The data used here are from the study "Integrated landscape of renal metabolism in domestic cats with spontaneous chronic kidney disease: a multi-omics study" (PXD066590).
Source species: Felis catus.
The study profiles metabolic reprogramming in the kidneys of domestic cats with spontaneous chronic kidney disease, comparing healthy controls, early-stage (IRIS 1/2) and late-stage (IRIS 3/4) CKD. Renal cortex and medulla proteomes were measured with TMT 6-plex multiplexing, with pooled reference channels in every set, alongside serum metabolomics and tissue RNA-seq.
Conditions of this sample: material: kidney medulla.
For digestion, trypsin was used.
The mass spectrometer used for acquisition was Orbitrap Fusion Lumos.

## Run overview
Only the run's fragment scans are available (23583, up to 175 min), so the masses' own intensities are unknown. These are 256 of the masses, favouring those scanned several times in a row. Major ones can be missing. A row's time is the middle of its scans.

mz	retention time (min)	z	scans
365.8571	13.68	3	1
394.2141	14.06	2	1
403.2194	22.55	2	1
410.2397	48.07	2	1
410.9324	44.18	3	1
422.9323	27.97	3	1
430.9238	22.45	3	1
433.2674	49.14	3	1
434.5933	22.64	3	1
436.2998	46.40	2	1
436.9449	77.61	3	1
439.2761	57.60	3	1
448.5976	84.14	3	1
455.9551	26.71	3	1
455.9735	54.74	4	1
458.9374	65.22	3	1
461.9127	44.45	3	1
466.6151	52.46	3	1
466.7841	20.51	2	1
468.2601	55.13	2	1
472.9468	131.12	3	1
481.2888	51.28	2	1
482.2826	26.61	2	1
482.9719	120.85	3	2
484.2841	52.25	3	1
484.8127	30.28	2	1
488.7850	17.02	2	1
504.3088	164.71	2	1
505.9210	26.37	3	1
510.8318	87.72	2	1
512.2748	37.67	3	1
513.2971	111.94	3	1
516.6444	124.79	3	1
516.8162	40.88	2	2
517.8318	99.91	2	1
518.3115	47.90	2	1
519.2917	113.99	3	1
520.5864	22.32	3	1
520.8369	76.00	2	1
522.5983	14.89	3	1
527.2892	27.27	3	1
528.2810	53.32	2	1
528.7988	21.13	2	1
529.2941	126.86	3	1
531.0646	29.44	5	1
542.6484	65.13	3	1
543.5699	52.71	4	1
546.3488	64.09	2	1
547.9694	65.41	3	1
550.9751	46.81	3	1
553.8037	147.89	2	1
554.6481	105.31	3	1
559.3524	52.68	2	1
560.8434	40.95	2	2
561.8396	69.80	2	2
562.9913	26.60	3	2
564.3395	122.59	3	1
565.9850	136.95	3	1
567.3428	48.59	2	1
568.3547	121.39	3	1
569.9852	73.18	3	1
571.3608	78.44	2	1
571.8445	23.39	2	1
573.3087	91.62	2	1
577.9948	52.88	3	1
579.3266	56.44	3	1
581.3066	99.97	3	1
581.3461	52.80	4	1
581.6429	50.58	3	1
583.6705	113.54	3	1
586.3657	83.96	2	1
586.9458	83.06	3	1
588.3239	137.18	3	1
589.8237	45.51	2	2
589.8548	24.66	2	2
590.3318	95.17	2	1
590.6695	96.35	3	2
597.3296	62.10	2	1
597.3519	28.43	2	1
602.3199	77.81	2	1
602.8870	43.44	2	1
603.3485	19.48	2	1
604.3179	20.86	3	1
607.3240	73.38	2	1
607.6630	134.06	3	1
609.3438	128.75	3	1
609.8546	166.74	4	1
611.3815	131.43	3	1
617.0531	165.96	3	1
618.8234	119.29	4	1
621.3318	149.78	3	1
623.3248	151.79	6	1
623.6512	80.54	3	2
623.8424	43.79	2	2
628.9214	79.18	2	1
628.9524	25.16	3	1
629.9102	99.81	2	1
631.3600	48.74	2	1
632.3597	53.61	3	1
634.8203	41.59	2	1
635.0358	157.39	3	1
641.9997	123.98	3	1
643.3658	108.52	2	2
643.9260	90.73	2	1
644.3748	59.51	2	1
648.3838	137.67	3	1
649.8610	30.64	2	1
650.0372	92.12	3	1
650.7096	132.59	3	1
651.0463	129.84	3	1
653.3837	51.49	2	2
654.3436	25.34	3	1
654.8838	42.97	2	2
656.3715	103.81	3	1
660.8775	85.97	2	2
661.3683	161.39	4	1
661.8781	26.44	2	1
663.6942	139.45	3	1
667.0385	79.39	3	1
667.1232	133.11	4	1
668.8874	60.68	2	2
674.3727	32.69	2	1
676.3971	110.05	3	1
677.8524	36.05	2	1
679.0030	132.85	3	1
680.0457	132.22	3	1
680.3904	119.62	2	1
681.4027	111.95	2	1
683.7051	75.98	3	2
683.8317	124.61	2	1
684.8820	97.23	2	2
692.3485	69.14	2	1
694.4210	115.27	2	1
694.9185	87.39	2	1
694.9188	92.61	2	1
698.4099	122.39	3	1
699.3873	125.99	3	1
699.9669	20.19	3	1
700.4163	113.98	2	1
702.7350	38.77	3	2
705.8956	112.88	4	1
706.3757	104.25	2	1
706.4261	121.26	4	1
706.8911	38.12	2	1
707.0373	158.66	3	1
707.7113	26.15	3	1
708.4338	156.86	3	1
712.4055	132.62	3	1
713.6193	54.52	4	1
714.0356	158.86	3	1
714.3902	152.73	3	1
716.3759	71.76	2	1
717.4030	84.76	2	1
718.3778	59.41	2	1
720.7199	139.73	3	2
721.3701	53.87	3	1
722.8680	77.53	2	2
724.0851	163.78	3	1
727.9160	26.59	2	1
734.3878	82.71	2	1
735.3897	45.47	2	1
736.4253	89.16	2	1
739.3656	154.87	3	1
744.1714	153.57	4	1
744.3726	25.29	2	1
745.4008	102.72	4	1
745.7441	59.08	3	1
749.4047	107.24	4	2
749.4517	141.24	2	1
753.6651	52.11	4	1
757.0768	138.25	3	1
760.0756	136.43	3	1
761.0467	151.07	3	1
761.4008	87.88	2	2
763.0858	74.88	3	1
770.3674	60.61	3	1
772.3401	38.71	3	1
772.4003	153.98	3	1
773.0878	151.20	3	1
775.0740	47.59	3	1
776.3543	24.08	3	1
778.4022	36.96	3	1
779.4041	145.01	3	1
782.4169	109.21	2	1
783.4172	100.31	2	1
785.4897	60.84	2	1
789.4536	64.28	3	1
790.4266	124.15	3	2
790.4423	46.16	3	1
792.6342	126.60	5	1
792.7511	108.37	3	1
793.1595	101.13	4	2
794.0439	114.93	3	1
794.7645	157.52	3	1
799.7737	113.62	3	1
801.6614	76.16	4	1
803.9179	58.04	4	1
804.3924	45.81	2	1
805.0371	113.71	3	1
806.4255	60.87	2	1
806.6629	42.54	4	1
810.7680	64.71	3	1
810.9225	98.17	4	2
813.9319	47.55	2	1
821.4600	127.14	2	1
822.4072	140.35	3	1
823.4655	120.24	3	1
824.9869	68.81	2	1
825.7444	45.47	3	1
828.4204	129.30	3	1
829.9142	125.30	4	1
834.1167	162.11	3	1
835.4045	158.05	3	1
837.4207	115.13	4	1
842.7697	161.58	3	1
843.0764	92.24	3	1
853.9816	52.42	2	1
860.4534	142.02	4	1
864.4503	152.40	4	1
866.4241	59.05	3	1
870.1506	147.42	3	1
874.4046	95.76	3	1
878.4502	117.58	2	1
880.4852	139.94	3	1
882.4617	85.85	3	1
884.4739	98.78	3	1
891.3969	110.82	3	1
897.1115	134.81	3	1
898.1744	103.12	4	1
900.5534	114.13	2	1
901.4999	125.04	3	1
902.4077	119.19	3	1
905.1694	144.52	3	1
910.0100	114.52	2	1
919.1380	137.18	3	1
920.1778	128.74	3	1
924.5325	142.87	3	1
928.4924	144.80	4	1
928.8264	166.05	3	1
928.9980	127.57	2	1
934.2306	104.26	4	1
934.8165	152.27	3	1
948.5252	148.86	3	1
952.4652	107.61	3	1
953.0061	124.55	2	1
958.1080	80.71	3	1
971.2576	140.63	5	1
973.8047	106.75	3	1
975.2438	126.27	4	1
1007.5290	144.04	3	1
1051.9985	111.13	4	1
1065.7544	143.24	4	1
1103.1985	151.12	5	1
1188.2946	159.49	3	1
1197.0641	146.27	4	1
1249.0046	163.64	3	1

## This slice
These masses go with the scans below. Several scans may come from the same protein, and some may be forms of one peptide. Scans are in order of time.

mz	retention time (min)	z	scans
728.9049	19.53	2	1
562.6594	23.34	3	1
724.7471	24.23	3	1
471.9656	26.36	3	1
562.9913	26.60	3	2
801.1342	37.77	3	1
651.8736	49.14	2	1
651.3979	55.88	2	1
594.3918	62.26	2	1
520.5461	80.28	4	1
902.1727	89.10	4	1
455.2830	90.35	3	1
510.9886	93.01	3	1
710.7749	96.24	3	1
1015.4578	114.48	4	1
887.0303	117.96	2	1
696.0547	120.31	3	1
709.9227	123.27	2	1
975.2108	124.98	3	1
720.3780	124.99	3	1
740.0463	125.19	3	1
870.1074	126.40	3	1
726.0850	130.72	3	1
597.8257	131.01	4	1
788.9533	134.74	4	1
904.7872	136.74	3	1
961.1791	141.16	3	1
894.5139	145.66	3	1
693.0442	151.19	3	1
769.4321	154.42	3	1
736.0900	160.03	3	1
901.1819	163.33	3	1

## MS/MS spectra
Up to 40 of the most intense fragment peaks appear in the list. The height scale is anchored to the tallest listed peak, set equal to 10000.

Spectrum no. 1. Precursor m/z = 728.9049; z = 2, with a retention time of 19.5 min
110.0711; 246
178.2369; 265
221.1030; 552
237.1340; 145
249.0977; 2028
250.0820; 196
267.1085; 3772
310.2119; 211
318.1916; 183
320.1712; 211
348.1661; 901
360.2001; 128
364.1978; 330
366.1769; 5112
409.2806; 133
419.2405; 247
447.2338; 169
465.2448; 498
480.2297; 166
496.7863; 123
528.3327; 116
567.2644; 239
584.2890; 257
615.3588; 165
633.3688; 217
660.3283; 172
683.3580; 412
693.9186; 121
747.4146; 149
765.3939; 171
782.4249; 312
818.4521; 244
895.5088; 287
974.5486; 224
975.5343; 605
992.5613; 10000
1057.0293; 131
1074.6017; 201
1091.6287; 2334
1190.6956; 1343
First choice: EHVVPIVVSHNAR (confidence 99%)
Protein: Cadherin domain-containing protein (CDH16, A0ABI7W4K3)
Peak identities: 110.0711 (imm. H), 237.1340 (internal HV), 249.0977 (b2-18), 267.1085 (b2), 310.2119 (internal VPI), 348.1661 (b3-18), 360.2001 (y3), 366.1769 (b3), 409.2806 (internal VVPI), 447.2338 (b4-18), 465.2448 (b4), 480.2297 (y4-17), 496.7863 (y9^2+), 567.2644 (y5-17), 584.2890 (y5), 633.3688 (internal PIVVSH), 683.3580 (y6), 765.3939 (y7-17), 782.4249 (y7), 895.5088 (y8), 974.5486 (y9-18), 975.5343 (y9-17), 992.5613 (y9), 1074.6017 (y10-17), 1091.6287 (y10), 1190.6956 (y11)

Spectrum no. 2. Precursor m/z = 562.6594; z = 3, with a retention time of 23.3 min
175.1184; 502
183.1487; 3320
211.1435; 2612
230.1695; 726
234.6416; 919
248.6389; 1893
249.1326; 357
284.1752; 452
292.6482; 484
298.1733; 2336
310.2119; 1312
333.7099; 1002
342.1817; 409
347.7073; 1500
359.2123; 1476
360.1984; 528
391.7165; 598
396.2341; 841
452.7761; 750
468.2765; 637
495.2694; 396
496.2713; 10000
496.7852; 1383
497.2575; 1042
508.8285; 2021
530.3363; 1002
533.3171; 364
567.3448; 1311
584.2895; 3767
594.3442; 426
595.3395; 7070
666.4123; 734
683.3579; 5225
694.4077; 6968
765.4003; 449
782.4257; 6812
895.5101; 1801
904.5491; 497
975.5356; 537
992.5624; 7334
Against scan 1, the neutral mass is about 229.16 Da heavier. Recurring here: scan 1's y3, y5, y6, y7, y8, y9 and y9^2+. Moved by the same mass: scan 1's b2 to 496.2713, b3 to 595.3395, b4 to 694.4077.
First choice: [+229.1629]-EHVVPIVVSHNAR (confidence 99%)
Protein: Cadherin domain-containing protein (CDH16, A0ABI7W4K3)
Peak identities: 175.1184 (y1), 183.1487 (internal PI-28), 211.1435 (internal PI), 230.1695 (tag ion), 248.6389 (b2^2+), 249.1326 (y4^2+), 292.6482 (y5^2+), 298.1733 (b3^2+), 310.2119 (internal VPI), 342.1817 (y6^2+), 347.7073 (b4^2+), 359.2123 (b1), 360.1984 (y3), 391.7165 (y7^2+), 396.2341 (b5^2+), 452.7761 (b6^2+), 468.2765 (a2), 496.2713 (b2), 496.7852 (y9^2+), 497.2575 (y4), 567.3448 (a3), 584.2895 (y5), 595.3395 (b3), 666.4123 (a4), 683.3579 (y6), 694.4077 (b4), 765.4003 (y7-17), 782.4257 (y7), 895.5101 (y8), 904.5491 (b6), 975.5356 (y9-17), 992.5624 (y9)

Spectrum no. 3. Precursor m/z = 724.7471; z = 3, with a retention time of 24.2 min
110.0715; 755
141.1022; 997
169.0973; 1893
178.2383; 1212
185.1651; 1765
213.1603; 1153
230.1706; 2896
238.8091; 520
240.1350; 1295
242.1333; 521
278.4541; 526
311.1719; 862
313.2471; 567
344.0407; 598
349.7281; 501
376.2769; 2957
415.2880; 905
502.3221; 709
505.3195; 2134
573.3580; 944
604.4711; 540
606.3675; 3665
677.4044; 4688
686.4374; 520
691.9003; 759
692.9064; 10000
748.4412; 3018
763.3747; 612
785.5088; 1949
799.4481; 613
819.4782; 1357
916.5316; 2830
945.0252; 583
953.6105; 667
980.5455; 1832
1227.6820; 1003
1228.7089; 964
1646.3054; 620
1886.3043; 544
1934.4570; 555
First choice: VLASGK[+229.1629]PAESSPAAATEK[+229.1629] (confidence 99%)
Protein: NADH dehydrogenase [ubiquinone] 1 alpha subcomplex subunit 7 (A0ABI8ASG2)
Peak identities: 141.1022 (internal PA-28), 169.0973 (internal PA), 185.1651 (a2), 213.1603 (b2), 230.1706 (tag ion), 240.1350 (internal PAA), 311.1719 (internal PAAA), 376.2769 (y1), 415.2880 (internal GK[+229.1629]), 502.3221 (internal SGK[+229.1629]), 505.3195 (y2), 573.3580 (internal ASGK[+229.1629]), 606.3675 (y3), 677.4044 (y4), 748.4412 (y5), 785.5088 (b6), 819.4782 (y6), 916.5316 (y7), 945.0252 (y15^2+), 980.5455 (y16^2+)

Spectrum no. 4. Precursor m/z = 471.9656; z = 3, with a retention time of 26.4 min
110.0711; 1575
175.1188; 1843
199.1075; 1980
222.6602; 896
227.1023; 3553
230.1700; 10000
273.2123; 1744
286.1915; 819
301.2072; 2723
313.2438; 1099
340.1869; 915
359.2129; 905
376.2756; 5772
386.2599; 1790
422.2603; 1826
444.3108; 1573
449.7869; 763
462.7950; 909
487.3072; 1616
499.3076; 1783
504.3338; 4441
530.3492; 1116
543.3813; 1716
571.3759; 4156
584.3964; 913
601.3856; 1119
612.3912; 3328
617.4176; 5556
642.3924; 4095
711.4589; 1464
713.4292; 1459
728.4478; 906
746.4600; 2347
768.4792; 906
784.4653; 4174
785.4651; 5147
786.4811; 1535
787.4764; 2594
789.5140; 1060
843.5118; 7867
First choice: NK[+229.1629]VPELQK[+229.1629] (confidence 99%)
Protein: BTB domain-containing protein (COX7A2L, A0ABI7Z372)
Peak identities: 230.1700 (tag ion), 286.1915 (b3^2+), 340.1869 (internal PEL), 376.2756 (y1), 422.2603 (y5^2+), 444.3108 (a2), 487.3072 (y2-17), 504.3338 (y2), 543.3813 (a3), 571.3759 (b3), 617.4176 (y3), 728.4478 (y4-18), 746.4600 (y4), 843.5118 (y5)

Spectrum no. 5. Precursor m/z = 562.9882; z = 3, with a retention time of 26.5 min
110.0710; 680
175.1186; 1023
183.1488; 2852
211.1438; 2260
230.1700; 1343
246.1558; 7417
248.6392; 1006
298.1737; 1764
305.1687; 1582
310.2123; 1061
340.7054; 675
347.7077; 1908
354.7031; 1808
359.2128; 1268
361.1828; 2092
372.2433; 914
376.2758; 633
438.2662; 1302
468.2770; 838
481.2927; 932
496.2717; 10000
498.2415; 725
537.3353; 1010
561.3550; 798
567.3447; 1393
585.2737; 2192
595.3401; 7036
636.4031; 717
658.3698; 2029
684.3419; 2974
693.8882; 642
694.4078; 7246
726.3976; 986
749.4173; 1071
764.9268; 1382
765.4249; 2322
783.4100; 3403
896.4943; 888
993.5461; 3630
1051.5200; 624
Relative to scan 2, the neutral mass is about 0.99 Da heavier. Shared peaks include scan 2's b1, b2, b2^2+, b3, b3^2+, b4, b4^2+ and y1. Moved by the same mass: scan 2's y3 to 361.1828, y4 to 498.2415, y5 to 585.2737, y6 to 684.3419, y7 to 783.4100.
First choice: [+229.1629]-EHVVPIVVSHN[+0.9840]AR (confidence 99%)
Protein: Cadherin domain-containing protein (CDH16, A0ABI7W4K3)
Peak identities: 110.0710 (imm. H), 175.1186 (y1), 183.1488 (internal PI-28), 211.1438 (internal PI), 230.1700 (tag ion), 246.1558 (y2), 248.6392 (b2^2+), 298.1737 (b3^2+), 310.2123 (internal VPI), 347.7077 (b4^2+), 359.2128 (b1), 361.1828 (y3), 468.2770 (a2), 496.2717 (b2), 498.2415 (y4), 567.3447 (a3), 585.2737 (y5), 595.3401 (b3), 684.3419 (y6), 694.4078 (b4), 783.4100 (y7), 896.4943 (y8), 993.5461 (y9)

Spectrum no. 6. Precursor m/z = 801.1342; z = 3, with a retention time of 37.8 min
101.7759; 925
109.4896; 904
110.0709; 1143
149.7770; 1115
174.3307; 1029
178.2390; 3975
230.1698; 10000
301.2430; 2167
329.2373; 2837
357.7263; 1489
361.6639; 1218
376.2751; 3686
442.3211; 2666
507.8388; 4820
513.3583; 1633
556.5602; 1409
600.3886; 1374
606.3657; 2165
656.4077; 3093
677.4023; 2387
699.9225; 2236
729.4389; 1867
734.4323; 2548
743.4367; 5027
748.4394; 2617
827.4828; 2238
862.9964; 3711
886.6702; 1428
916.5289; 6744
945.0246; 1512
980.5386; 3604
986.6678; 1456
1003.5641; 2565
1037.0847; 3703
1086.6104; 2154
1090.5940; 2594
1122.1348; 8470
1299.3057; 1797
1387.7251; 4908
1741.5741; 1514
Relative to scan 3, the neutral mass is about 229.16 Da heavier. Recurring here: scan 3's y1, y3, y4, y5, y7, y15^2+ and y16^2+. Shifted by that mass: that scan's b2 to 442.3211.
First choice: [+229.1629]-VLASGK[+229.1629]PAESSPAAATEK[+229.1629] (confidence 99%)
Protein: NADH dehydrogenase [ubiquinone] 1 alpha subcomplex subunit 7 (A0ABI8ASG2)
Peak identities: 230.1698 (tag ion), 301.2430 (a1), 329.2373 (b1), 376.2751 (y1), 442.3211 (b2), 507.8388 (b6^2+), 513.3583 (b3), 600.3886 (b4), 606.3657 (y3), 656.4077 (b9^2+), 677.4023 (y4), 699.9225 (b10^2+), 734.4323 (b11-18^2+), 743.4367 (b11^2+), 748.4394 (y5), 827.4828 (b13^2+), 862.9964 (b14^2+), 916.5289 (y7), 945.0246 (y15^2+), 980.5386 (y16^2+), 1003.5641 (y8), 1037.0847 (y17^2+), 1090.5940 (y9), 1387.7251 (y12)

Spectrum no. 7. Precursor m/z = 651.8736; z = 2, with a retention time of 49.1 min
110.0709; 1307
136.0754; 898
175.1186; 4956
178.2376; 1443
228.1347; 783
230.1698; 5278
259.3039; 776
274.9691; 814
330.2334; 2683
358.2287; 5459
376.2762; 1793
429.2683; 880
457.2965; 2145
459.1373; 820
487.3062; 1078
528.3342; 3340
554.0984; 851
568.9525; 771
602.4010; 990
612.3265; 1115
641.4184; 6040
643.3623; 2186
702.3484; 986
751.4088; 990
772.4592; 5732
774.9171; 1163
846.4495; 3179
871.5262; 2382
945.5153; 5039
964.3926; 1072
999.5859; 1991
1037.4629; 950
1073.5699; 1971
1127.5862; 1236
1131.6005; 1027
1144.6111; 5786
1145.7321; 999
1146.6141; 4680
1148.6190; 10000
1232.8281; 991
First choice: [+229.1629]-QVALMVQER (confidence 99%)
Protein: aldehyde dehydrogenase (NAD(+)) (ALDH7A1, A0ABI7ZXA3)
Peak identities: 175.1186 (y1), 228.1347 (internal VQ), 230.1698 (tag ion), 330.2334 (a1), 358.2287 (b1), 457.2965 (b2), 528.3342 (b3), 641.4184 (b4), 643.3623 (parent-17^2+), 772.4592 (b5), 846.4495 (y7), 871.5262 (b6), 945.5153 (y8), 999.5859 (b7)

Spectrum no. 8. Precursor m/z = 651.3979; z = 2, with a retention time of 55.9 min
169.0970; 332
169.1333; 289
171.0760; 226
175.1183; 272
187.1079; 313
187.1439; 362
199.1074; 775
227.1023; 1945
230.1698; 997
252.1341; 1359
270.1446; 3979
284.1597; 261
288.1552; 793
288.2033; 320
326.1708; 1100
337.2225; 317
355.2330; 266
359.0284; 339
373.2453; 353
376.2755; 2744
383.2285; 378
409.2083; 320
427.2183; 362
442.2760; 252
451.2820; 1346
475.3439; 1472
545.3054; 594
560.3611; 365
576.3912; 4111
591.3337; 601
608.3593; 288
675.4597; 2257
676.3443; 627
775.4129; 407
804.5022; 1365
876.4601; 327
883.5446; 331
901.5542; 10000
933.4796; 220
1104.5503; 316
First choice: VSTLPEVTVK[+229.1629] (confidence 99%)
Protein: Cathepsin D (A0ABI7W5T3)
Peak identities: 169.0970 (b2-18), 187.1079 (b2), 199.1074 (internal PE-28), 227.1023 (internal PE), 230.1698 (tag ion), 270.1446 (b3-18), 288.1552 (b3), 326.1708 (internal PEV), 376.2755 (y1), 383.2285 (b4-18), 427.2183 (internal PEVT), 442.2760 (y6-18^2+), 451.2820 (y6^2+), 475.3439 (y2), 576.3912 (y3), 675.4597 (y4), 804.5022 (y5), 883.5446 (y6-18), 901.5542 (y6)

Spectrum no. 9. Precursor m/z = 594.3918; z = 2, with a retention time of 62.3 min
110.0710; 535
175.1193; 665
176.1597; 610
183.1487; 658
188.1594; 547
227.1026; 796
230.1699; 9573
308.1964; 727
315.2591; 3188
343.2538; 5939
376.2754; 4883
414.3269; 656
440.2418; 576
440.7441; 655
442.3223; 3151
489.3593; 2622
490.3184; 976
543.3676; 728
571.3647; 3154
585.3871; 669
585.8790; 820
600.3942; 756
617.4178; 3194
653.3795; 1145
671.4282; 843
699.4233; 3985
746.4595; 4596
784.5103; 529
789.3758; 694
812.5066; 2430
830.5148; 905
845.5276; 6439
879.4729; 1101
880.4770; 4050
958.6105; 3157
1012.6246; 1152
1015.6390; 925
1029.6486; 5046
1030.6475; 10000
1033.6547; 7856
First choice: not identified

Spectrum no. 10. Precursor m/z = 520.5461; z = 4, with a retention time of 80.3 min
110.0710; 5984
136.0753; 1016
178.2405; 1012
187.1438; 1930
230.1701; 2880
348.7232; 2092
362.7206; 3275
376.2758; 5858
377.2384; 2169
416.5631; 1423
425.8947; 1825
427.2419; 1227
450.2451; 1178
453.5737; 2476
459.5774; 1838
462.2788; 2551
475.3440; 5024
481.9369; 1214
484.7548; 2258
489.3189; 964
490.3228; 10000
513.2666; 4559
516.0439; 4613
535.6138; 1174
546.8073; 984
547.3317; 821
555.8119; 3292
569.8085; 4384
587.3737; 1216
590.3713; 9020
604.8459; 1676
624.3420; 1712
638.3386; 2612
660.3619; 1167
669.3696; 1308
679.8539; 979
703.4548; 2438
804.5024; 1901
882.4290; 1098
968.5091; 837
First choice: unknown

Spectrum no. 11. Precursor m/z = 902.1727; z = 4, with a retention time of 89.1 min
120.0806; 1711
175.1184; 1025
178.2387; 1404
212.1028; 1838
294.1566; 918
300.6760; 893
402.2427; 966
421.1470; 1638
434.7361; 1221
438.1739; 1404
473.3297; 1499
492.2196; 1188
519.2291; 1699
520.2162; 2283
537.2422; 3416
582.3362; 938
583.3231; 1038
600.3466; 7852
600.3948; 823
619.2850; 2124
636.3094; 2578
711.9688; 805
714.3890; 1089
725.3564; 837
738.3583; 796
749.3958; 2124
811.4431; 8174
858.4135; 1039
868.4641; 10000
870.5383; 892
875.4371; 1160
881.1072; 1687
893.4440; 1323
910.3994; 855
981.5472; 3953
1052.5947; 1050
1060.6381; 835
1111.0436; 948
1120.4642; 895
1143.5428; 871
First choice: QDHGVVISGPSEDPDM[+15.9949]AGGHGPYSFALGPNPTVQR (confidence 80%)
Protein: Cadherin domain-containing protein (CDH16, A0ABI7W4K3), if the peptide is right
Peak identities: 120.0806 (imm. F), 175.1184 (y1), 212.1028 (internal PN), 294.1566 (internal HGV), 300.6760 (y5^2+), 402.2427 (y3), 421.1470 (b4-17), 434.7361 (y8^2+), 438.1739 (b4), 519.2291 (b5-18), 520.2162 (b5-17), 537.2422 (b5), 582.3362 (y5-18), 583.3231 (y5-17), 600.3466 (y5), 619.2850 (b6-17), 636.3094 (b6), 714.3890 (y6), 749.3958 (b7), 811.4431 (y7), 868.4641 (y8), 875.4371 (b9-18), 893.4440 (b9), 981.5472 (y9), 1052.5947 (y10)

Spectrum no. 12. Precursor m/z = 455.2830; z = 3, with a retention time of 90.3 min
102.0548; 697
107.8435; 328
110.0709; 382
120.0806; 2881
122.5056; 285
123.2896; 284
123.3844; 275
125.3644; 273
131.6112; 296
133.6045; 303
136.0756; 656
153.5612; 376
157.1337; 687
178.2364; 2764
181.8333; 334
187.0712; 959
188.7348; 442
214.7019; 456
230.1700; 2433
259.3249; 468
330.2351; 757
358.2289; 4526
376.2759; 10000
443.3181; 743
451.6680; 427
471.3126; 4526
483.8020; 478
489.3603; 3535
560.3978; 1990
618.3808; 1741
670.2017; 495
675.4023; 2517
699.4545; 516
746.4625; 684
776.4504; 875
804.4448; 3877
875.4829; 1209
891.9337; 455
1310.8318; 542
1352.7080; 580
First choice: [+229.1629]-QIFGEAIK[+229.1629] (confidence 99%)
Protein: Cathepsin D (A0ABI7W5T3)
Peak identities: 102.0548 (imm. E), 120.0806 (imm. F), 187.0712 (internal GE), 230.1700 (tag ion), 330.2351 (a1), 358.2289 (b1), 376.2759 (y1), 443.3181 (a2), 471.3126 (b2), 489.3603 (y2), 560.3978 (y3), 618.3808 (b3), 675.4023 (b4), 746.4625 (y5), 776.4504 (a5), 804.4448 (b5), 875.4829 (b6)

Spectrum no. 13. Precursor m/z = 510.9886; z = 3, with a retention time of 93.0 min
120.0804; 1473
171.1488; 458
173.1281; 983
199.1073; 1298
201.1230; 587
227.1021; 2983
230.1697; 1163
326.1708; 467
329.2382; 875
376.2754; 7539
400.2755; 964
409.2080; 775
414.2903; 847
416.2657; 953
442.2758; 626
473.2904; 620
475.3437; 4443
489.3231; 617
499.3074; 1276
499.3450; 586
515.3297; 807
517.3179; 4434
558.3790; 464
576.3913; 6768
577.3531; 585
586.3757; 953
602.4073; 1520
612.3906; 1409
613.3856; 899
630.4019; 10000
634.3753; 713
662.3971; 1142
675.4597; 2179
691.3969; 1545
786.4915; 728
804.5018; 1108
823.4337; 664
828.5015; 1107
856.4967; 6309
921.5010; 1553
Relative to scan 8, the neutral mass is about 229.16 Da heavier. Shared peaks include that scan's y1, y2, y3, y4 and y5. Moved by the same mass: that scan's b2 to 416.2657, b3 to 517.3179.
First choice: [+229.1629]-VSTLPEVTVK[+229.1629] (confidence 99%)
Protein: Cathepsin D (A0ABI7W5T3)
Peak identities: 173.1281 (internal VT-28), 199.1073 (internal PE-28), 201.1230 (internal VT), 227.1021 (internal PE), 230.1697 (tag ion), 326.1708 (internal PEV), 329.2382 (b1), 376.2754 (y1), 416.2657 (b2), 442.2758 (y6-18^2+), 475.3437 (y2), 489.3231 (a3), 499.3074 (b3-18), 517.3179 (b3), 558.3790 (y3-18), 576.3913 (y3), 602.4073 (a4), 612.3906 (b4-18), 630.4019 (b4), 675.4597 (y4), 786.4915 (y5-18), 804.5018 (y5), 828.5015 (a6), 856.4967 (b6)

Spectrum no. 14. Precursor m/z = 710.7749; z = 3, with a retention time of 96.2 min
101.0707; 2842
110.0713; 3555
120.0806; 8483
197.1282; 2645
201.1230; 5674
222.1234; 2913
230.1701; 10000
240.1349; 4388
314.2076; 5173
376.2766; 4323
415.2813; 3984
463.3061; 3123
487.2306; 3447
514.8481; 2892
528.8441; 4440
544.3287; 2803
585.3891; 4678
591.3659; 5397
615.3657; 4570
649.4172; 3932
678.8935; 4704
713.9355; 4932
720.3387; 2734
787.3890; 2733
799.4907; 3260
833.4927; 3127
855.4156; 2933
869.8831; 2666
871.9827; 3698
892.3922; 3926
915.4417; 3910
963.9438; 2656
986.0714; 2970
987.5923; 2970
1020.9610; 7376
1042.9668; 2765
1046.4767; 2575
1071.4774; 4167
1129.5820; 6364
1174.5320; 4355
First choice: [+229.1629]-K[+229.1629]LEVQLQELQSK[+229.1629] (confidence 99%)
Protein: Myosin heavy chain 11 (MYH11, A0ABI7XLU1)
Peak identities: 101.0707 (imm. Q), 230.1701 (tag ion), 376.2766 (y1), 415.2813 (b3^2+), 463.3061 (y2), 528.8441 (b5^2+), 585.3891 (b6^2+), 591.3659 (y3), 649.4172 (b7^2+), 713.9355 (b8^2+), 833.4927 (y5)

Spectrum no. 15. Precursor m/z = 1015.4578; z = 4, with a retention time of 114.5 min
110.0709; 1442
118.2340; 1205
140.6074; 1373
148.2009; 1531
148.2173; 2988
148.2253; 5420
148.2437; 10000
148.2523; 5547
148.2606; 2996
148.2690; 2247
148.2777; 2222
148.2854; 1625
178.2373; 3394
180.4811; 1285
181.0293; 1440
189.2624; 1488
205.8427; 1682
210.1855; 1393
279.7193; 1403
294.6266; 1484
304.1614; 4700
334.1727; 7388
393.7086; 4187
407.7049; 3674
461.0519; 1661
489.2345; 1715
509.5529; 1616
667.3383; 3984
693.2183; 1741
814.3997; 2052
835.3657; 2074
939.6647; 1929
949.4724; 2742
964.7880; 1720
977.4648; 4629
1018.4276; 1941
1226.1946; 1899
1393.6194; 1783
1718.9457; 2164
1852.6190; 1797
First choice: [+229.1629]-GAHGDFYPFDGPGGTLAHAYEPGPGLGGDAHFDEDER selected as M+1 (confidence 60%)
Protein: Matrilysin (MMP7, P55032), if the peptide is right
Peak identities: 110.0709 (imm. H), 304.1614 (y2), 334.1727 (b5^2+), 407.7049 (b6^2+), 489.2345 (b7^2+), 667.3383 (b5), 814.3997 (b6), 949.4724 (a7), 977.4648 (b7), 1018.4276 (y8), 1393.6194 (b11)

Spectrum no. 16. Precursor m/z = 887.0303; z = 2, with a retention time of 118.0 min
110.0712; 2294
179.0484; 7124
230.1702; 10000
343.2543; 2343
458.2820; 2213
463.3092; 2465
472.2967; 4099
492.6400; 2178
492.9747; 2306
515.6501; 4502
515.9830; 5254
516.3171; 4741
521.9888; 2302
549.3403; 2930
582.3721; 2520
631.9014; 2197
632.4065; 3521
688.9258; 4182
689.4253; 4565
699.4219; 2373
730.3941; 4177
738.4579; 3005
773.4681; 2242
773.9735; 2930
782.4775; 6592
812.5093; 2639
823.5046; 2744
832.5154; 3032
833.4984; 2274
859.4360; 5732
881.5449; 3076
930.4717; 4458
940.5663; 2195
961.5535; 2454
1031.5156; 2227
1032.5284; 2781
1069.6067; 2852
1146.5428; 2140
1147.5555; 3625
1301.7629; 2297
First choice: [+229.1629]-LEVQLQELQSK[+229.1629] (confidence 99%)
Protein: Myosin heavy chain 11 (MYH11, A0ABI7XLU1)
Peak identities: 230.1702 (tag ion), 343.2543 (b1), 463.3092 (y2), 472.2967 (b2), 699.4219 (b4), 812.5093 (b5), 833.4984 (y5), 940.5663 (b6), 961.5535 (y6), 1069.6067 (b7), 1301.7629 (y9)

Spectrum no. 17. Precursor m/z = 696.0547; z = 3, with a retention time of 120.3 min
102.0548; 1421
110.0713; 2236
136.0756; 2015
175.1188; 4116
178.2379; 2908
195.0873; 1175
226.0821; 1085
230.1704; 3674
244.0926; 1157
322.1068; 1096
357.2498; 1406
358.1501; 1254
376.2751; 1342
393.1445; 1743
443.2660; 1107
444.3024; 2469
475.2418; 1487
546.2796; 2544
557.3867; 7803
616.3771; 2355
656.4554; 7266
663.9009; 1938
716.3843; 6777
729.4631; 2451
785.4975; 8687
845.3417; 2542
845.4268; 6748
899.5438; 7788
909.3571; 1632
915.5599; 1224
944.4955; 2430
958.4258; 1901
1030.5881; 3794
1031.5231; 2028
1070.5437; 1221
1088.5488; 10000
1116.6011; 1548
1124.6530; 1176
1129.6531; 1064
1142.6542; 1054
First choice: [+229.1629]-ITIVENVGSVEGLAYHR (confidence 99%)
Protein: EGF-like domain-containing protein (LRP1, A0ABI7YCZ1)
Peak identities: 102.0548 (imm. E), 110.0713 (imm. H), 136.0756 (imm. Y), 175.1188 (y1), 226.0821 (internal EN-18), 230.1704 (tag ion), 244.0926 (internal EN), 444.3024 (b2), 475.2418 (y3), 546.2796 (y4), 557.3867 (b3), 656.4554 (b4), 716.3843 (y6), 785.4975 (b5), 845.4268 (y7), 899.5438 (b6), 944.4955 (y8), 1031.5231 (y9), 1070.5437 (y10-18), 1088.5488 (y10), 1124.6530 (b9-18), 1142.6542 (b9)

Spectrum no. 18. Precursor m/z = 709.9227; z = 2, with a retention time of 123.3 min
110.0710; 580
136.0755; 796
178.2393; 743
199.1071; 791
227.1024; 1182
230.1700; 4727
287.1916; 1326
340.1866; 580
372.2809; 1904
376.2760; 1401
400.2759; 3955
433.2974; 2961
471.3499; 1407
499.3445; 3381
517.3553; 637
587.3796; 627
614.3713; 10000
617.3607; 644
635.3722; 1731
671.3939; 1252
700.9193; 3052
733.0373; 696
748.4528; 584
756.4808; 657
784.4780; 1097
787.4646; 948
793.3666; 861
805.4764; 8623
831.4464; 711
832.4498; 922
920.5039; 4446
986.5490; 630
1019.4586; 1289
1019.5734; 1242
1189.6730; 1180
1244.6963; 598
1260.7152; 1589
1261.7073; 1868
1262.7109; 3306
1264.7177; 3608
First choice: [+229.1629]-RIDGVSEGK[+229.1629] (confidence 35%)
Protein: DNA 3'-5' helicase (WRN, A0ABI7YYZ9), if the peptide is right
Peak identities: 230.1700 (tag ion), 376.2760 (y1), 433.2974 (y2), 614.3713 (b3), 671.3939 (b4), 700.9193 (parent-18^2+), 748.4528 (y5), 787.4646 (y6-18), 805.4764 (y6), 920.5039 (y7), 986.5490 (b7)

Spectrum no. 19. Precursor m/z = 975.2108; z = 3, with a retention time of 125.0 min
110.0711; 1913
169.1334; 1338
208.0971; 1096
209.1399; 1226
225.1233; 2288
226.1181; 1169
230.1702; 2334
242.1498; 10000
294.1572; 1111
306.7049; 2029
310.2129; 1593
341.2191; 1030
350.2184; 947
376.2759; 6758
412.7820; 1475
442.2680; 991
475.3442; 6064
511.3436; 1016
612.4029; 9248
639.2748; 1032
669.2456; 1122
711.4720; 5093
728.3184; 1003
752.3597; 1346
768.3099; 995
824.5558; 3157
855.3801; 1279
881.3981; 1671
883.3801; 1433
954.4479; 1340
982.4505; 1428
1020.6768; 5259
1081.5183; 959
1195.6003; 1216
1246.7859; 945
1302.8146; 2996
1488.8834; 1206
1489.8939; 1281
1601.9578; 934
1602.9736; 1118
First choice: LQVTLETEDGHVLWGPQPVLVHVK[+229.1629] (confidence 99%)
Protein: Cadherin domain-containing protein (CDH16, A0ABI7W4K3)
Peak identities: 110.0711 (imm. H), 225.1233 (b2-17), 226.1181 (internal PQ), 230.1702 (tag ion), 242.1498 (b2), 294.1572 (internal GHV), 306.7049 (y3^2+), 310.2129 (internal PVL), 341.2191 (b3), 350.2184 (internal HVL), 376.2759 (y1), 412.7820 (y5^2+), 442.2680 (b4), 475.3442 (y2), 612.4029 (y3), 711.4720 (y4), 824.5558 (y5), 1020.6768 (y7), 1302.8146 (y10), 1488.8834 (y11), 1489.8939 (y11 13C)

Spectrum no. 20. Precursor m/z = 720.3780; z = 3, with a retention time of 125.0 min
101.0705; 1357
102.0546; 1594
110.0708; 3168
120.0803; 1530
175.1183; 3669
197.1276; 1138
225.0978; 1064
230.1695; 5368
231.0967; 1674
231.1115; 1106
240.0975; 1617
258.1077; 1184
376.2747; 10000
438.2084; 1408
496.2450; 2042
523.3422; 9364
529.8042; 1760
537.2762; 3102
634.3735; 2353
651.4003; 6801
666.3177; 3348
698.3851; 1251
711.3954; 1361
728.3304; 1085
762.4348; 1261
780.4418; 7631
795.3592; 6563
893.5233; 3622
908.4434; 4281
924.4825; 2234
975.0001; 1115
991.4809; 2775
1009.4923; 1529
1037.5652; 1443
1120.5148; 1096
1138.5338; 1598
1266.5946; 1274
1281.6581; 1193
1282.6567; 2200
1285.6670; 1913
First choice: HTQAVEELTEQLEQFK[+229.1629] (confidence 99%)
Protein: Myosin heavy chain 11 (MYH11, A0ABI7XLU1)
Peak identities: 101.0705 (imm. Q), 102.0546 (imm. E), 110.0708 (imm. H), 120.0803 (imm. F), 230.1695 (tag ion), 231.0967 (internal TE), 240.0975 (internal EQ-18), 258.1077 (internal EQ), 376.2747 (y1), 438.2084 (b4), 496.2450 (b9-18^2+), 523.3422 (y2), 537.2762 (b5), 634.3735 (y3-17), 651.4003 (y3), 666.3177 (b6), 762.4348 (y4-18), 780.4418 (y4), 795.3592 (b7), 893.5233 (y5), 908.4434 (b8), 991.4809 (b9-18), 1009.4923 (b9), 1120.5148 (b10-18), 1138.5338 (b10), 1266.5946 (b11)

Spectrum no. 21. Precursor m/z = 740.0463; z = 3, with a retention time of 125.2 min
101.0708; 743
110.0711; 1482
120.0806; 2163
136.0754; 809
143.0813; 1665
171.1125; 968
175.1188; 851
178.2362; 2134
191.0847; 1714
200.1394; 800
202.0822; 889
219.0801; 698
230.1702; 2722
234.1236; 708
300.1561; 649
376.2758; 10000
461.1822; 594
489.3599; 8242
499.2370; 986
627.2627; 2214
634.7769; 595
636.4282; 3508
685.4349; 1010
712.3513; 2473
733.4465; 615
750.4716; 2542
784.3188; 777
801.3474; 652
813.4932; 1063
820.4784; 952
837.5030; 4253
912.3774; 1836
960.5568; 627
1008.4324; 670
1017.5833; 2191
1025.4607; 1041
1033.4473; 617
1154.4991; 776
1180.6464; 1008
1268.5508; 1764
First choice: SMQNWHQLENLSNFIK[+229.1629] (confidence 99%)
Protein: Calponin (CNN2, A0ABI8A900)
Peak identities: 101.0708 (imm. Q), 110.0711 (imm. H), 120.0806 (imm. F), 191.0847 (a2), 202.0822 (internal SN), 219.0801 (b2), 230.1702 (tag ion), 376.2758 (y1), 461.1822 (b4), 489.3599 (y2), 634.7769 (b10^2+), 636.4282 (y3), 733.4465 (y4-17), 750.4716 (y4), 784.3188 (b6), 820.4784 (y5-17), 837.5030 (y5), 912.3774 (b7), 1008.4324 (b8-17), 1025.4607 (b8), 1154.4991 (b9), 1268.5508 (b10)

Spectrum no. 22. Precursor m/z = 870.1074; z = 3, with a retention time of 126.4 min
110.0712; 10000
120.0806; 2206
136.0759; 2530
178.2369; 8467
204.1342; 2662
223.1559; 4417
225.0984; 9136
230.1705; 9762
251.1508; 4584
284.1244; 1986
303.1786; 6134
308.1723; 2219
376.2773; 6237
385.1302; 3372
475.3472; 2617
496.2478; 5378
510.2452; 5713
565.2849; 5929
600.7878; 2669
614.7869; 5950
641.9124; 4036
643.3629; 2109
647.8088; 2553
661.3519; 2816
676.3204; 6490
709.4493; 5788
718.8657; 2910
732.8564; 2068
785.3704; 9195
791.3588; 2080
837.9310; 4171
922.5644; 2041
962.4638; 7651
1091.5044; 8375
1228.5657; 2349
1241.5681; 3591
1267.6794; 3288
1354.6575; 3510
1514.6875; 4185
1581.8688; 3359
First choice: [+229.1629]-SGTWWDEHLSEENVSFVK[+229.1629] (confidence 99%)
Protein: Large ribosomal subunit protein uL3m (MRPL3, A0ABI7ZCW4)
Peak identities: 110.0712 (imm. H), 120.0806 (imm. F), 230.1705 (tag ion), 376.2773 (y1), 475.3472 (y2), 614.7869 (b8^2+), 661.3519 (b4), 709.4493 (y4), 922.5644 (y6), 962.4638 (b6), 1091.5044 (b7), 1228.5657 (b8), 1267.6794 (y9)

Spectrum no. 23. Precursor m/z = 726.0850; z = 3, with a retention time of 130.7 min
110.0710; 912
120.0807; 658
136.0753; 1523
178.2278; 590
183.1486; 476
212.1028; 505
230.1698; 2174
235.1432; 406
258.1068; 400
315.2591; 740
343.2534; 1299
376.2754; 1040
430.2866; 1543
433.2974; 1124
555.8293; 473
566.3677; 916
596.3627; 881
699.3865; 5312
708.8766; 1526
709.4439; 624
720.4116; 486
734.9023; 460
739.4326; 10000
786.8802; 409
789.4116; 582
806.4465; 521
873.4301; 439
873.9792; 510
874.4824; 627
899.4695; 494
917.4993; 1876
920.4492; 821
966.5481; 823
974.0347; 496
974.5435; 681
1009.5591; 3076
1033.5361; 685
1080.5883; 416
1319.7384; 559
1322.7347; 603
First choice: [+229.1629]-LSPGDIREIQELYGK[+229.1629] (confidence 99%)
Protein: Matrilysin (MMP7, P55032)
Peak identities: 136.0753 (imm. Y), 230.1698 (tag ion), 258.1068 (internal QE), 315.2591 (a1), 343.2534 (b1), 376.2754 (y1), 430.2866 (b2), 433.2974 (y2), 596.3627 (y3), 699.3865 (b5), 709.4439 (y4), 720.4116 (parent-17^3+), 739.4326 (y10^2+), 873.9792 (y13^2+), 874.4824 (y13^2+ 13C), 917.4993 (y14^2+), 966.5481 (y6), 1080.5883 (b8-17)

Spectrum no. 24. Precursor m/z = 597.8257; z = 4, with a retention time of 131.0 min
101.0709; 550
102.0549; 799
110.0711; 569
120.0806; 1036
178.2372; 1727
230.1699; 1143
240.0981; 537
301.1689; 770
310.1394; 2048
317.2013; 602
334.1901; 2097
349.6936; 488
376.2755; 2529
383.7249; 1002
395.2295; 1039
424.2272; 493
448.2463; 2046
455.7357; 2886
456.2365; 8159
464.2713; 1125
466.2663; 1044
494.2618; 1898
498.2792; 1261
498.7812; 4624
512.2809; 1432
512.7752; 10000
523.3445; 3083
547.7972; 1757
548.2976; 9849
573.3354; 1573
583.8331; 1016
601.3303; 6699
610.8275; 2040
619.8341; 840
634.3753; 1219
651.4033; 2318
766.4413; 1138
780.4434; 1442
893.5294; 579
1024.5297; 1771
Compared with scan 20, the neutral mass is about 229.16 Da heavier. Recurring here: that scan's y1, y2, y3, y4 and y5. Moved by the same mass: scan 20's b5 to 766.4413, b7 to 1024.5297.
First choice: [+229.1629]-HTQAVEELTEQLEQFK[+229.1629] (confidence 99%)
Protein: Myosin heavy chain 11 (MYH11, A0ABI7XLU1)
Peak identities: 101.0709 (imm. Q), 102.0549 (imm. E), 110.0711 (imm. H), 120.0806 (imm. F), 230.1699 (tag ion), 334.1901 (b4^2+), 376.2755 (y1), 383.7249 (b5^2+), 448.2463 (b6^2+), 523.3445 (y2), 610.8275 (b9-18^2+), 619.8341 (b9^2+), 634.3753 (y3-17), 651.4033 (y3), 766.4413 (b5), 780.4434 (y4), 893.5294 (y5), 1024.5297 (b7)

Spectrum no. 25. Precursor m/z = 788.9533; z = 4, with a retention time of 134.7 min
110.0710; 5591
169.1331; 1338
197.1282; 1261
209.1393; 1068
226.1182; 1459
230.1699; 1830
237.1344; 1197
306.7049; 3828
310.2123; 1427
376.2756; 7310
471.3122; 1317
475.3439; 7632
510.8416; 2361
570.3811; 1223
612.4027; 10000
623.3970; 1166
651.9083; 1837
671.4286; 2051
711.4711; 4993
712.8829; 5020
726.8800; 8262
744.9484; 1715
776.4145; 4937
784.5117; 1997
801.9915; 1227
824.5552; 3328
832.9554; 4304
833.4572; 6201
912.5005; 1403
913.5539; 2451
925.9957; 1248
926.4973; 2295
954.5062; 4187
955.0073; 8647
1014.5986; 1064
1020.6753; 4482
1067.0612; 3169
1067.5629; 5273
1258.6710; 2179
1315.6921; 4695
Compared with scan 19, this peptide measures about 229.17 Da heavier. The peaks in common include scan 19's y1, y2, y3, y3^2+, y4, y5 and y7. Shifted by that mass: scan 19's b2 to 471.3122, b3 to 570.3811, b4 to 671.4286.
First choice: [+229.1629]-LQVTLETEDGHVLWGPQPVLVHVK[+229.1629] (confidence 99%)
Protein: Cadherin domain-containing protein (CDH16, A0ABI7W4K3)
Peak identities: 110.0710 (imm. H), 169.1331 (internal PV-28), 197.1282 (internal PV), 209.1393 (internal HV-28), 226.1182 (internal PQ), 230.1699 (tag ion), 237.1344 (internal HV), 306.7049 (y3^2+), 310.2123 (internal PVL), 376.2756 (y1), 471.3122 (b2), 475.3439 (y2), 510.8416 (y7^2+), 570.3811 (b3), 612.4027 (y3), 623.3970 (y9^2+), 651.9083 (y10^2+), 671.4286 (b4), 711.4711 (y4), 726.8800 (b11^2+), 744.9484 (y11^2+), 776.4145 (b12^2+), 784.5117 (b5), 824.5552 (y5), 832.9554 (b13^2+), 833.4572 (b13^2+ 13C), 913.5539 (b6), 925.9957 (b14^2+), 926.4973 (b14^2+ 13C), 954.5062 (b15^2+), 955.0073 (b15^2+ 13C), 1014.5986 (b7), 1020.6753 (y7), 1067.0612 (b17^2+), 1067.5629 (b17^2+ 13C), 1258.6710 (b9), 1315.6921 (b10)

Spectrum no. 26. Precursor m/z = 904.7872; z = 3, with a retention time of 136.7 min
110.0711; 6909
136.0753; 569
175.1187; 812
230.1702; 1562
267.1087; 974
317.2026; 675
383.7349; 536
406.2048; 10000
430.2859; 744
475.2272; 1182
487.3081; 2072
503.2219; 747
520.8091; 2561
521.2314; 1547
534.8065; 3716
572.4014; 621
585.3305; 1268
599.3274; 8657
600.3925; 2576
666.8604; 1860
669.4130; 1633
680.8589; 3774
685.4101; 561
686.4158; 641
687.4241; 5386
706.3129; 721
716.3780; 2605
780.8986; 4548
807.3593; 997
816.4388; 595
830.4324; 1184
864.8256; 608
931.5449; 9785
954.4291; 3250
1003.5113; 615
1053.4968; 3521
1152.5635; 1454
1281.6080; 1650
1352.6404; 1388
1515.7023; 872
First choice: [+229.1629]-SLGISPFHEYAEVVFTANN[+0.9840]SGSR (confidence 98%)
Protein: Transthyretin (TTR, M3WEV9)
Peak identities: 110.0711 (imm. H), 136.0753 (imm. Y), 175.1187 (y1), 230.1702 (tag ion), 267.1087 (internal HE), 317.2026 (b1), 406.2048 (y4), 430.2859 (b2), 487.3081 (b3), 503.2219 (y5-18), 521.2314 (y5), 534.8065 (b8^2+), 572.4014 (a4), 599.3274 (b9^2+), 600.3925 (b4), 669.4130 (b5-18), 680.8589 (b10^2+), 687.4241 (b5), 706.3129 (y7), 716.3780 (b11^2+), 780.8986 (b12^2+), 807.3593 (y8), 830.4324 (b13^2+), 931.5449 (b7), 954.4291 (y9), 1053.4968 (y10), 1152.5635 (y11), 1281.6080 (y12), 1352.6404 (y13), 1515.7023 (y14)

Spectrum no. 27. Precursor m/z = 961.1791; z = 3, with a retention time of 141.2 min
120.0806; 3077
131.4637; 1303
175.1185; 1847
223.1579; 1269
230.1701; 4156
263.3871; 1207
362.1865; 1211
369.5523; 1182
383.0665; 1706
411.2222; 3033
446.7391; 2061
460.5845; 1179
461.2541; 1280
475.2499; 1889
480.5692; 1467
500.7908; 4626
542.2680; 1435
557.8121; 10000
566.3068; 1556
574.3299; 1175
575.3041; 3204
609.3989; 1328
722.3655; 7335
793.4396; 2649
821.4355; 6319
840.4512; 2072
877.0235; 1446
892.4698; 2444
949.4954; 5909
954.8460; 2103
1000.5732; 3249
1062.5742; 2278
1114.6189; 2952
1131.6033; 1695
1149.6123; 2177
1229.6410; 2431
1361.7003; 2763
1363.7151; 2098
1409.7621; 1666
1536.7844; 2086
First choice: [+229.1629]-GGSSGFVAGLSFLELDNPAGNK[+229.1629]ER selected as M+1 (confidence 99%)
Protein: Complement component C7 (C7, A0ABI7YWA4)
Peak identities: 120.0806 (imm. F), 175.1185 (y1), 230.1701 (tag ion), 500.7908 (y7^2+), 557.8121 (y8^2+), 575.3041 (b5), 722.3655 (b6), 793.4396 (a7), 821.4355 (b7), 892.4698 (b8), 949.4954 (b9), 954.8460 (parent-18^3+), 1000.5732 (y7), 1062.5742 (b10), 1114.6189 (y8), 1131.6033 (b11-18), 1149.6123 (b11), 1229.6410 (y9), 1409.7621 (b13)

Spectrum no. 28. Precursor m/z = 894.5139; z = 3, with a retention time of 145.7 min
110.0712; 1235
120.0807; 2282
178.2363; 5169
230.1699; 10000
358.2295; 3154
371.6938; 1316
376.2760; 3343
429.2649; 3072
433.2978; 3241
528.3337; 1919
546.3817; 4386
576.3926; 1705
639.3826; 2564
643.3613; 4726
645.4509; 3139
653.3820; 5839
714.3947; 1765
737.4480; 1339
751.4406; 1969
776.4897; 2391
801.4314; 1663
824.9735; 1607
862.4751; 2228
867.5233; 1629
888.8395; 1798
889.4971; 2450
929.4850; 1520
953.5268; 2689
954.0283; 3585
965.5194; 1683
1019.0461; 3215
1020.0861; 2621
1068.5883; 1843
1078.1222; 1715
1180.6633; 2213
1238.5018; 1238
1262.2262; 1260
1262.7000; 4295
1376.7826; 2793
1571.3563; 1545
First choice: [+229.1629]-QAVDASFK[+229.1629]PVFEQMVLGK[+229.1629] (confidence 99%)
Protein: Uridine phosphorylase 1 (UPP1, A0ABI7XSI2)
Peak identities: 120.0807 (imm. F), 230.1699 (tag ion), 358.2295 (b1), 376.2760 (y1), 429.2649 (b2), 433.2978 (y2), 528.3337 (b3), 546.3817 (y3), 643.3613 (b4), 645.4509 (y4), 653.3820 (b8^2+), 714.3947 (b5), 751.4406 (b10^2+), 776.4897 (y5), 801.4314 (b6), 824.9735 (b11^2+), 867.5233 (y11^2+), 888.8395 (parent-17^3+), 889.4971 (b12^2+), 953.5268 (b13^2+), 954.0283 (b13^2+ 13C), 1019.0461 (b14^2+), 1020.0861 (y14^2+), 1068.5883 (b15^2+), 1180.6633 (y8), 1262.7000 (y9-17), 1376.7826 (y10)

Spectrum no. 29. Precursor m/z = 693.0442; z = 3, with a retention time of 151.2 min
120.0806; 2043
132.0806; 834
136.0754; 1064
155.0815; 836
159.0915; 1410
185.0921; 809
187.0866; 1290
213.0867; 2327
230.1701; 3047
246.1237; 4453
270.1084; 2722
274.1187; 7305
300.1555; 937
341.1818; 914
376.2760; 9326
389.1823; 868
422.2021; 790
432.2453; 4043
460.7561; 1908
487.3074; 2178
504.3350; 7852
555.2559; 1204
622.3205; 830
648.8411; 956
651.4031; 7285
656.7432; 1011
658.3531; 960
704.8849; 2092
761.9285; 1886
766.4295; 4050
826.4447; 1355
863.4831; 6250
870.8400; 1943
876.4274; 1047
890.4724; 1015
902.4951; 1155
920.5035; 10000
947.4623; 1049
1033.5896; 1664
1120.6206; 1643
First choice: SWIEGLTGLSIGPDFQK[+229.1629] (confidence 99%)
Protein: Calponin (CNN2, A0ABI8A900)
Peak identities: 120.0806 (imm. F), 155.0815 (internal GP), 159.0915 (imm. W), 185.0921 (internal PD-28), 213.0867 (internal PD), 230.1701 (tag ion), 246.1237 (a2), 270.1084 (internal GPD), 274.1187 (b2), 300.1555 (internal IEG), 376.2760 (y1), 432.2453 (y5^2+), 460.7561 (y6^2+), 487.3074 (y2-17), 504.3350 (y2), 555.2559 (b5-18), 651.4031 (y3), 766.4295 (y4), 863.4831 (y5), 920.5035 (y6), 1033.5896 (y7), 1120.6206 (y8)

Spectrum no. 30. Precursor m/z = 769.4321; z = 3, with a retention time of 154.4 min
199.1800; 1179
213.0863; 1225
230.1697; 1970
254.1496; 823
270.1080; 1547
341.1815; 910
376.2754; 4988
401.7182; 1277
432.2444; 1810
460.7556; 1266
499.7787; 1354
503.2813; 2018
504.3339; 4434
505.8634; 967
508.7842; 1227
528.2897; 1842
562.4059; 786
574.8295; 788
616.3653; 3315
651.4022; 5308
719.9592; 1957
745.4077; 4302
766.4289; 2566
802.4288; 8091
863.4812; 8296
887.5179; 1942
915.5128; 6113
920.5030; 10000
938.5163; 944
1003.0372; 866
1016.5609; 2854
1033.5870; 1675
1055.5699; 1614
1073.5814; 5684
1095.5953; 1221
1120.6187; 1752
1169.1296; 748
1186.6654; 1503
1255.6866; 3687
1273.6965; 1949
Against scan 29, this peptide measures about 229.16 Da heavier. The peaks in common include scan 29's y3, y4, y5, y5^2+, y6, y6^2+, y7 and y8. Moved by the same mass: that scan's b2 to 503.2813.
First choice: [+229.1629]-SWIEGLTGLSIGPDFQK[+229.1629] (confidence 99%)
Protein: Calponin (CNN2, A0ABI8A900)
Peak identities: 213.0863 (internal PD), 230.1697 (tag ion), 270.1080 (internal GPD), 376.2754 (y1), 432.2444 (y5^2+), 460.7556 (y6^2+), 503.2813 (b2), 504.3339 (y2), 508.7842 (y7-17^2+), 616.3653 (b3), 651.4022 (y3), 745.4077 (b4), 766.4289 (y4), 802.4288 (b5), 863.4812 (y5), 887.5179 (a6), 915.5128 (b6), 920.5030 (y6), 1016.5609 (b7), 1033.5870 (y7), 1055.5699 (b8-18), 1073.5814 (b8), 1120.6187 (y8), 1186.6654 (b9), 1255.6866 (b10-18), 1273.6965 (b10)

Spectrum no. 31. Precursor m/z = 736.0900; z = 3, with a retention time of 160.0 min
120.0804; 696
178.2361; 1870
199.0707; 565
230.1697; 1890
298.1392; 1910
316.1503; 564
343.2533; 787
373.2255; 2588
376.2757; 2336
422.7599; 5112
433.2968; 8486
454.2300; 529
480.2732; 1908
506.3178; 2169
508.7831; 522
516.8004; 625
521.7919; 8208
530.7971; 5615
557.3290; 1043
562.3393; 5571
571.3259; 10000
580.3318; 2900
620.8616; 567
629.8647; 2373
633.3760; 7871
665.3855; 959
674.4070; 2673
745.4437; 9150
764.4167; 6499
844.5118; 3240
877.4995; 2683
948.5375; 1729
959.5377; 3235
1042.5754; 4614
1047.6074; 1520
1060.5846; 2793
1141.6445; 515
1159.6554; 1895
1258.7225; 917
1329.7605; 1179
First choice: [+229.1629]-LYPAAVDTVVAIMAEGK[+229.1629] (confidence 99%)
Protein: Malignant T-cell-amplified sequence (MCTS1, A0ABI7XMZ8)
Peak identities: 230.1697 (tag ion), 298.1392 (internal VDT-18), 316.1503 (internal VDT), 343.2533 (b1), 376.2757 (y1), 433.2968 (y2), 454.2300 (internal PAAVD), 506.3178 (b2), 562.3393 (y3), 633.3760 (y4), 674.4070 (b4), 745.4437 (b5), 764.4167 (y5), 844.5118 (b6), 877.4995 (y6), 948.5375 (y7), 959.5377 (b7), 1042.5754 (b8-18), 1047.6074 (y8), 1060.5846 (b8), 1141.6445 (b9-18), 1159.6554 (b9), 1258.7225 (b10), 1329.7605 (b11)

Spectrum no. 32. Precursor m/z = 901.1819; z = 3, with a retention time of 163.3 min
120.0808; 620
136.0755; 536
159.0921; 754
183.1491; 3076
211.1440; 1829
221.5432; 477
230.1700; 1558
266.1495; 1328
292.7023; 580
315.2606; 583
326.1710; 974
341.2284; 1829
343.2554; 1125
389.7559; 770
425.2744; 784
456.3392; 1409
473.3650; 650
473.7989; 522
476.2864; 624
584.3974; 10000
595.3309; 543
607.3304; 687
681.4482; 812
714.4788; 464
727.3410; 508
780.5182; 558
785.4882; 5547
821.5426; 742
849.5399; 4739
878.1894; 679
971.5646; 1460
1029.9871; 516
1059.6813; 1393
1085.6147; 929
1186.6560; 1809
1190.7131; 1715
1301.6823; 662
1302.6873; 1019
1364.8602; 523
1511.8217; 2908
First choice: [+229.1629]-LLQPPAPIMPLDTNWPLLTVSR (confidence 99%)
Protein: Coatomer subunit alpha (COPA, A0ABI7WVH3)
Peak identities: 159.0921 (imm. W), 183.1491 (internal PI-28), 211.1440 (internal PI), 230.1700 (tag ion), 266.1495 (internal PPA), 315.2606 (a1), 326.1710 (internal PLD), 343.2554 (b1), 425.2744 (internal PLLT), 456.3392 (b2), 476.2864 (internal PPAPI), 584.3974 (b3), 607.3304 (internal PPAPIM), 681.4482 (b4), 727.3410 (internal PLDTNW), 785.4882 (y7), 821.5426 (a6), 849.5399 (b6), 971.5646 (y8), 1059.6813 (b8), 1085.6147 (y9), 1186.6560 (y10), 1190.7131 (b9), 1301.6823 (y11), 1302.6873 (y11 13C), 1511.8217 (y13)

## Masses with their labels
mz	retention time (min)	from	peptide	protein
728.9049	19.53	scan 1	EHVVPIVVSHNAR	CDH16
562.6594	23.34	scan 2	[+229.1629]-EHVVPIVVSHNAR	CDH16
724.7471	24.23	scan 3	VLASGK[+229.1629]PAESSPAAATEK[+229.1629]	NADH dehydrogenase [ubiquinone] 1 alpha subcomplex subunit 7 (A0ABI8ASG2)
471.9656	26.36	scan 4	NK[+229.1629]VPELQK[+229.1629]	COX7A2L
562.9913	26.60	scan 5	[+229.1629]-EHVVPIVVSHN[+0.9840]AR	CDH16
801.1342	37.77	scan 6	[+229.1629]-VLASGK[+229.1629]PAESSPAAATEK[+229.1629]	NADH dehydrogenase [ubiquinone] 1 alpha subcomplex subunit 7 (A0ABI8ASG2)
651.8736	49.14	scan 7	[+229.1629]-QVALMVQER	ALDH7A1
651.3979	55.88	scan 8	VSTLPEVTVK[+229.1629]	Cathepsin D (A0ABI7W5T3)
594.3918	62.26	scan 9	not assigned	-
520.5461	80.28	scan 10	not assigned	-
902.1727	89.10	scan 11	QDHGVVISGPSEDPDM[+15.9949]AGGHGPYSFALGPNPTVQR (uncertain)	CDH16, if the peptide is right
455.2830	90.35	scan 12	[+229.1629]-QIFGEAIK[+229.1629]	Cathepsin D (A0ABI7W5T3)
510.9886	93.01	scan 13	[+229.1629]-VSTLPEVTVK[+229.1629]	Cathepsin D (A0ABI7W5T3)
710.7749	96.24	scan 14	[+229.1629]-K[+229.1629]LEVQLQELQSK[+229.1629]	MYH11
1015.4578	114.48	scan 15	[+229.1629]-GAHGDFYPFDGPGGTLAHAYEPGPGLGGDAHFDEDER selected as M+1 (uncertain)	MMP7, if the peptide is right
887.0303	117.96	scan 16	[+229.1629]-LEVQLQELQSK[+229.1629]	MYH11
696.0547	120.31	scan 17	[+229.1629]-ITIVENVGSVEGLAYHR	LRP1
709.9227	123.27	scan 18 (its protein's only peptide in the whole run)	[+229.1629]-RIDGVSEGK[+229.1629] (only a guess)	WRN, if the peptide is right (rests on one peptide)
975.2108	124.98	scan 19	LQVTLETEDGHVLWGPQPVLVHVK[+229.1629]	CDH16
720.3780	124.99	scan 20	HTQAVEELTEQLEQFK[+229.1629]	MYH11
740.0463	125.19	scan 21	SMQNWHQLENLSNFIK[+229.1629]	CNN2
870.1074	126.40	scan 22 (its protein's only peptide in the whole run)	[+229.1629]-SGTWWDEHLSEENVSFVK[+229.1629]	MRPL3 (rests on one peptide)
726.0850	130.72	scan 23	[+229.1629]-LSPGDIREIQELYGK[+229.1629]	MMP7
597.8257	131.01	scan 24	[+229.1629]-HTQAVEELTEQLEQFK[+229.1629]	MYH11
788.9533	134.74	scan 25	[+229.1629]-LQVTLETEDGHVLWGPQPVLVHVK[+229.1629]	CDH16
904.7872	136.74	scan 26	[+229.1629]-SLGISPFHEYAEVVFTANN[+0.9840]SGSR	TTR
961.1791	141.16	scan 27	[+229.1629]-GGSSGFVAGLSFLELDNPAGNK[+229.1629]ER selected as M+1	Complement component C7 (A0ABI7YWA4)
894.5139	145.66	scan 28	[+229.1629]-QAVDASFK[+229.1629]PVFEQMVLGK[+229.1629]	UPP1
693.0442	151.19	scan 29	SWIEGLTGLSIGPDFQK[+229.1629]	CNN2
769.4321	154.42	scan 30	[+229.1629]-SWIEGLTGLSIGPDFQK[+229.1629]	CNN2
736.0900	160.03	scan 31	[+229.1629]-LYPAAVDTVVAIMAEGK[+229.1629]	MCTS1
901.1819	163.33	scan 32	[+229.1629]-LLQPPAPIMPLDTNWPLLTVSR	COPA

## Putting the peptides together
- Scans 1, 2, 5, 19 and 25: 2 peptides of Cadherin domain-containing protein (CDH16, A0ABI7W4K3). These scans cover residues 94-117 and 739-751 of its 829 residues. Scan 11 may belong here too.
- Scans 8, 12 and 13: 2 peptides of Cathepsin D (A0ABI7W5T3). These scans cover residues 174-181 and 329-338 of its 409 residues.
- Scans 14, 16, 20 and 24: 3 peptides of Myosin heavy chain 11 (MYH11, A0ABI7XLU1). These scans cover residues 1208-1223 and 1263-1274 of its 1979 residues.
- Scans 21, 29 and 30: 2 peptides of Calponin (CNN2, A0ABI8A900). These scans cover residues 36-52 and 78-93 of its 307 residues.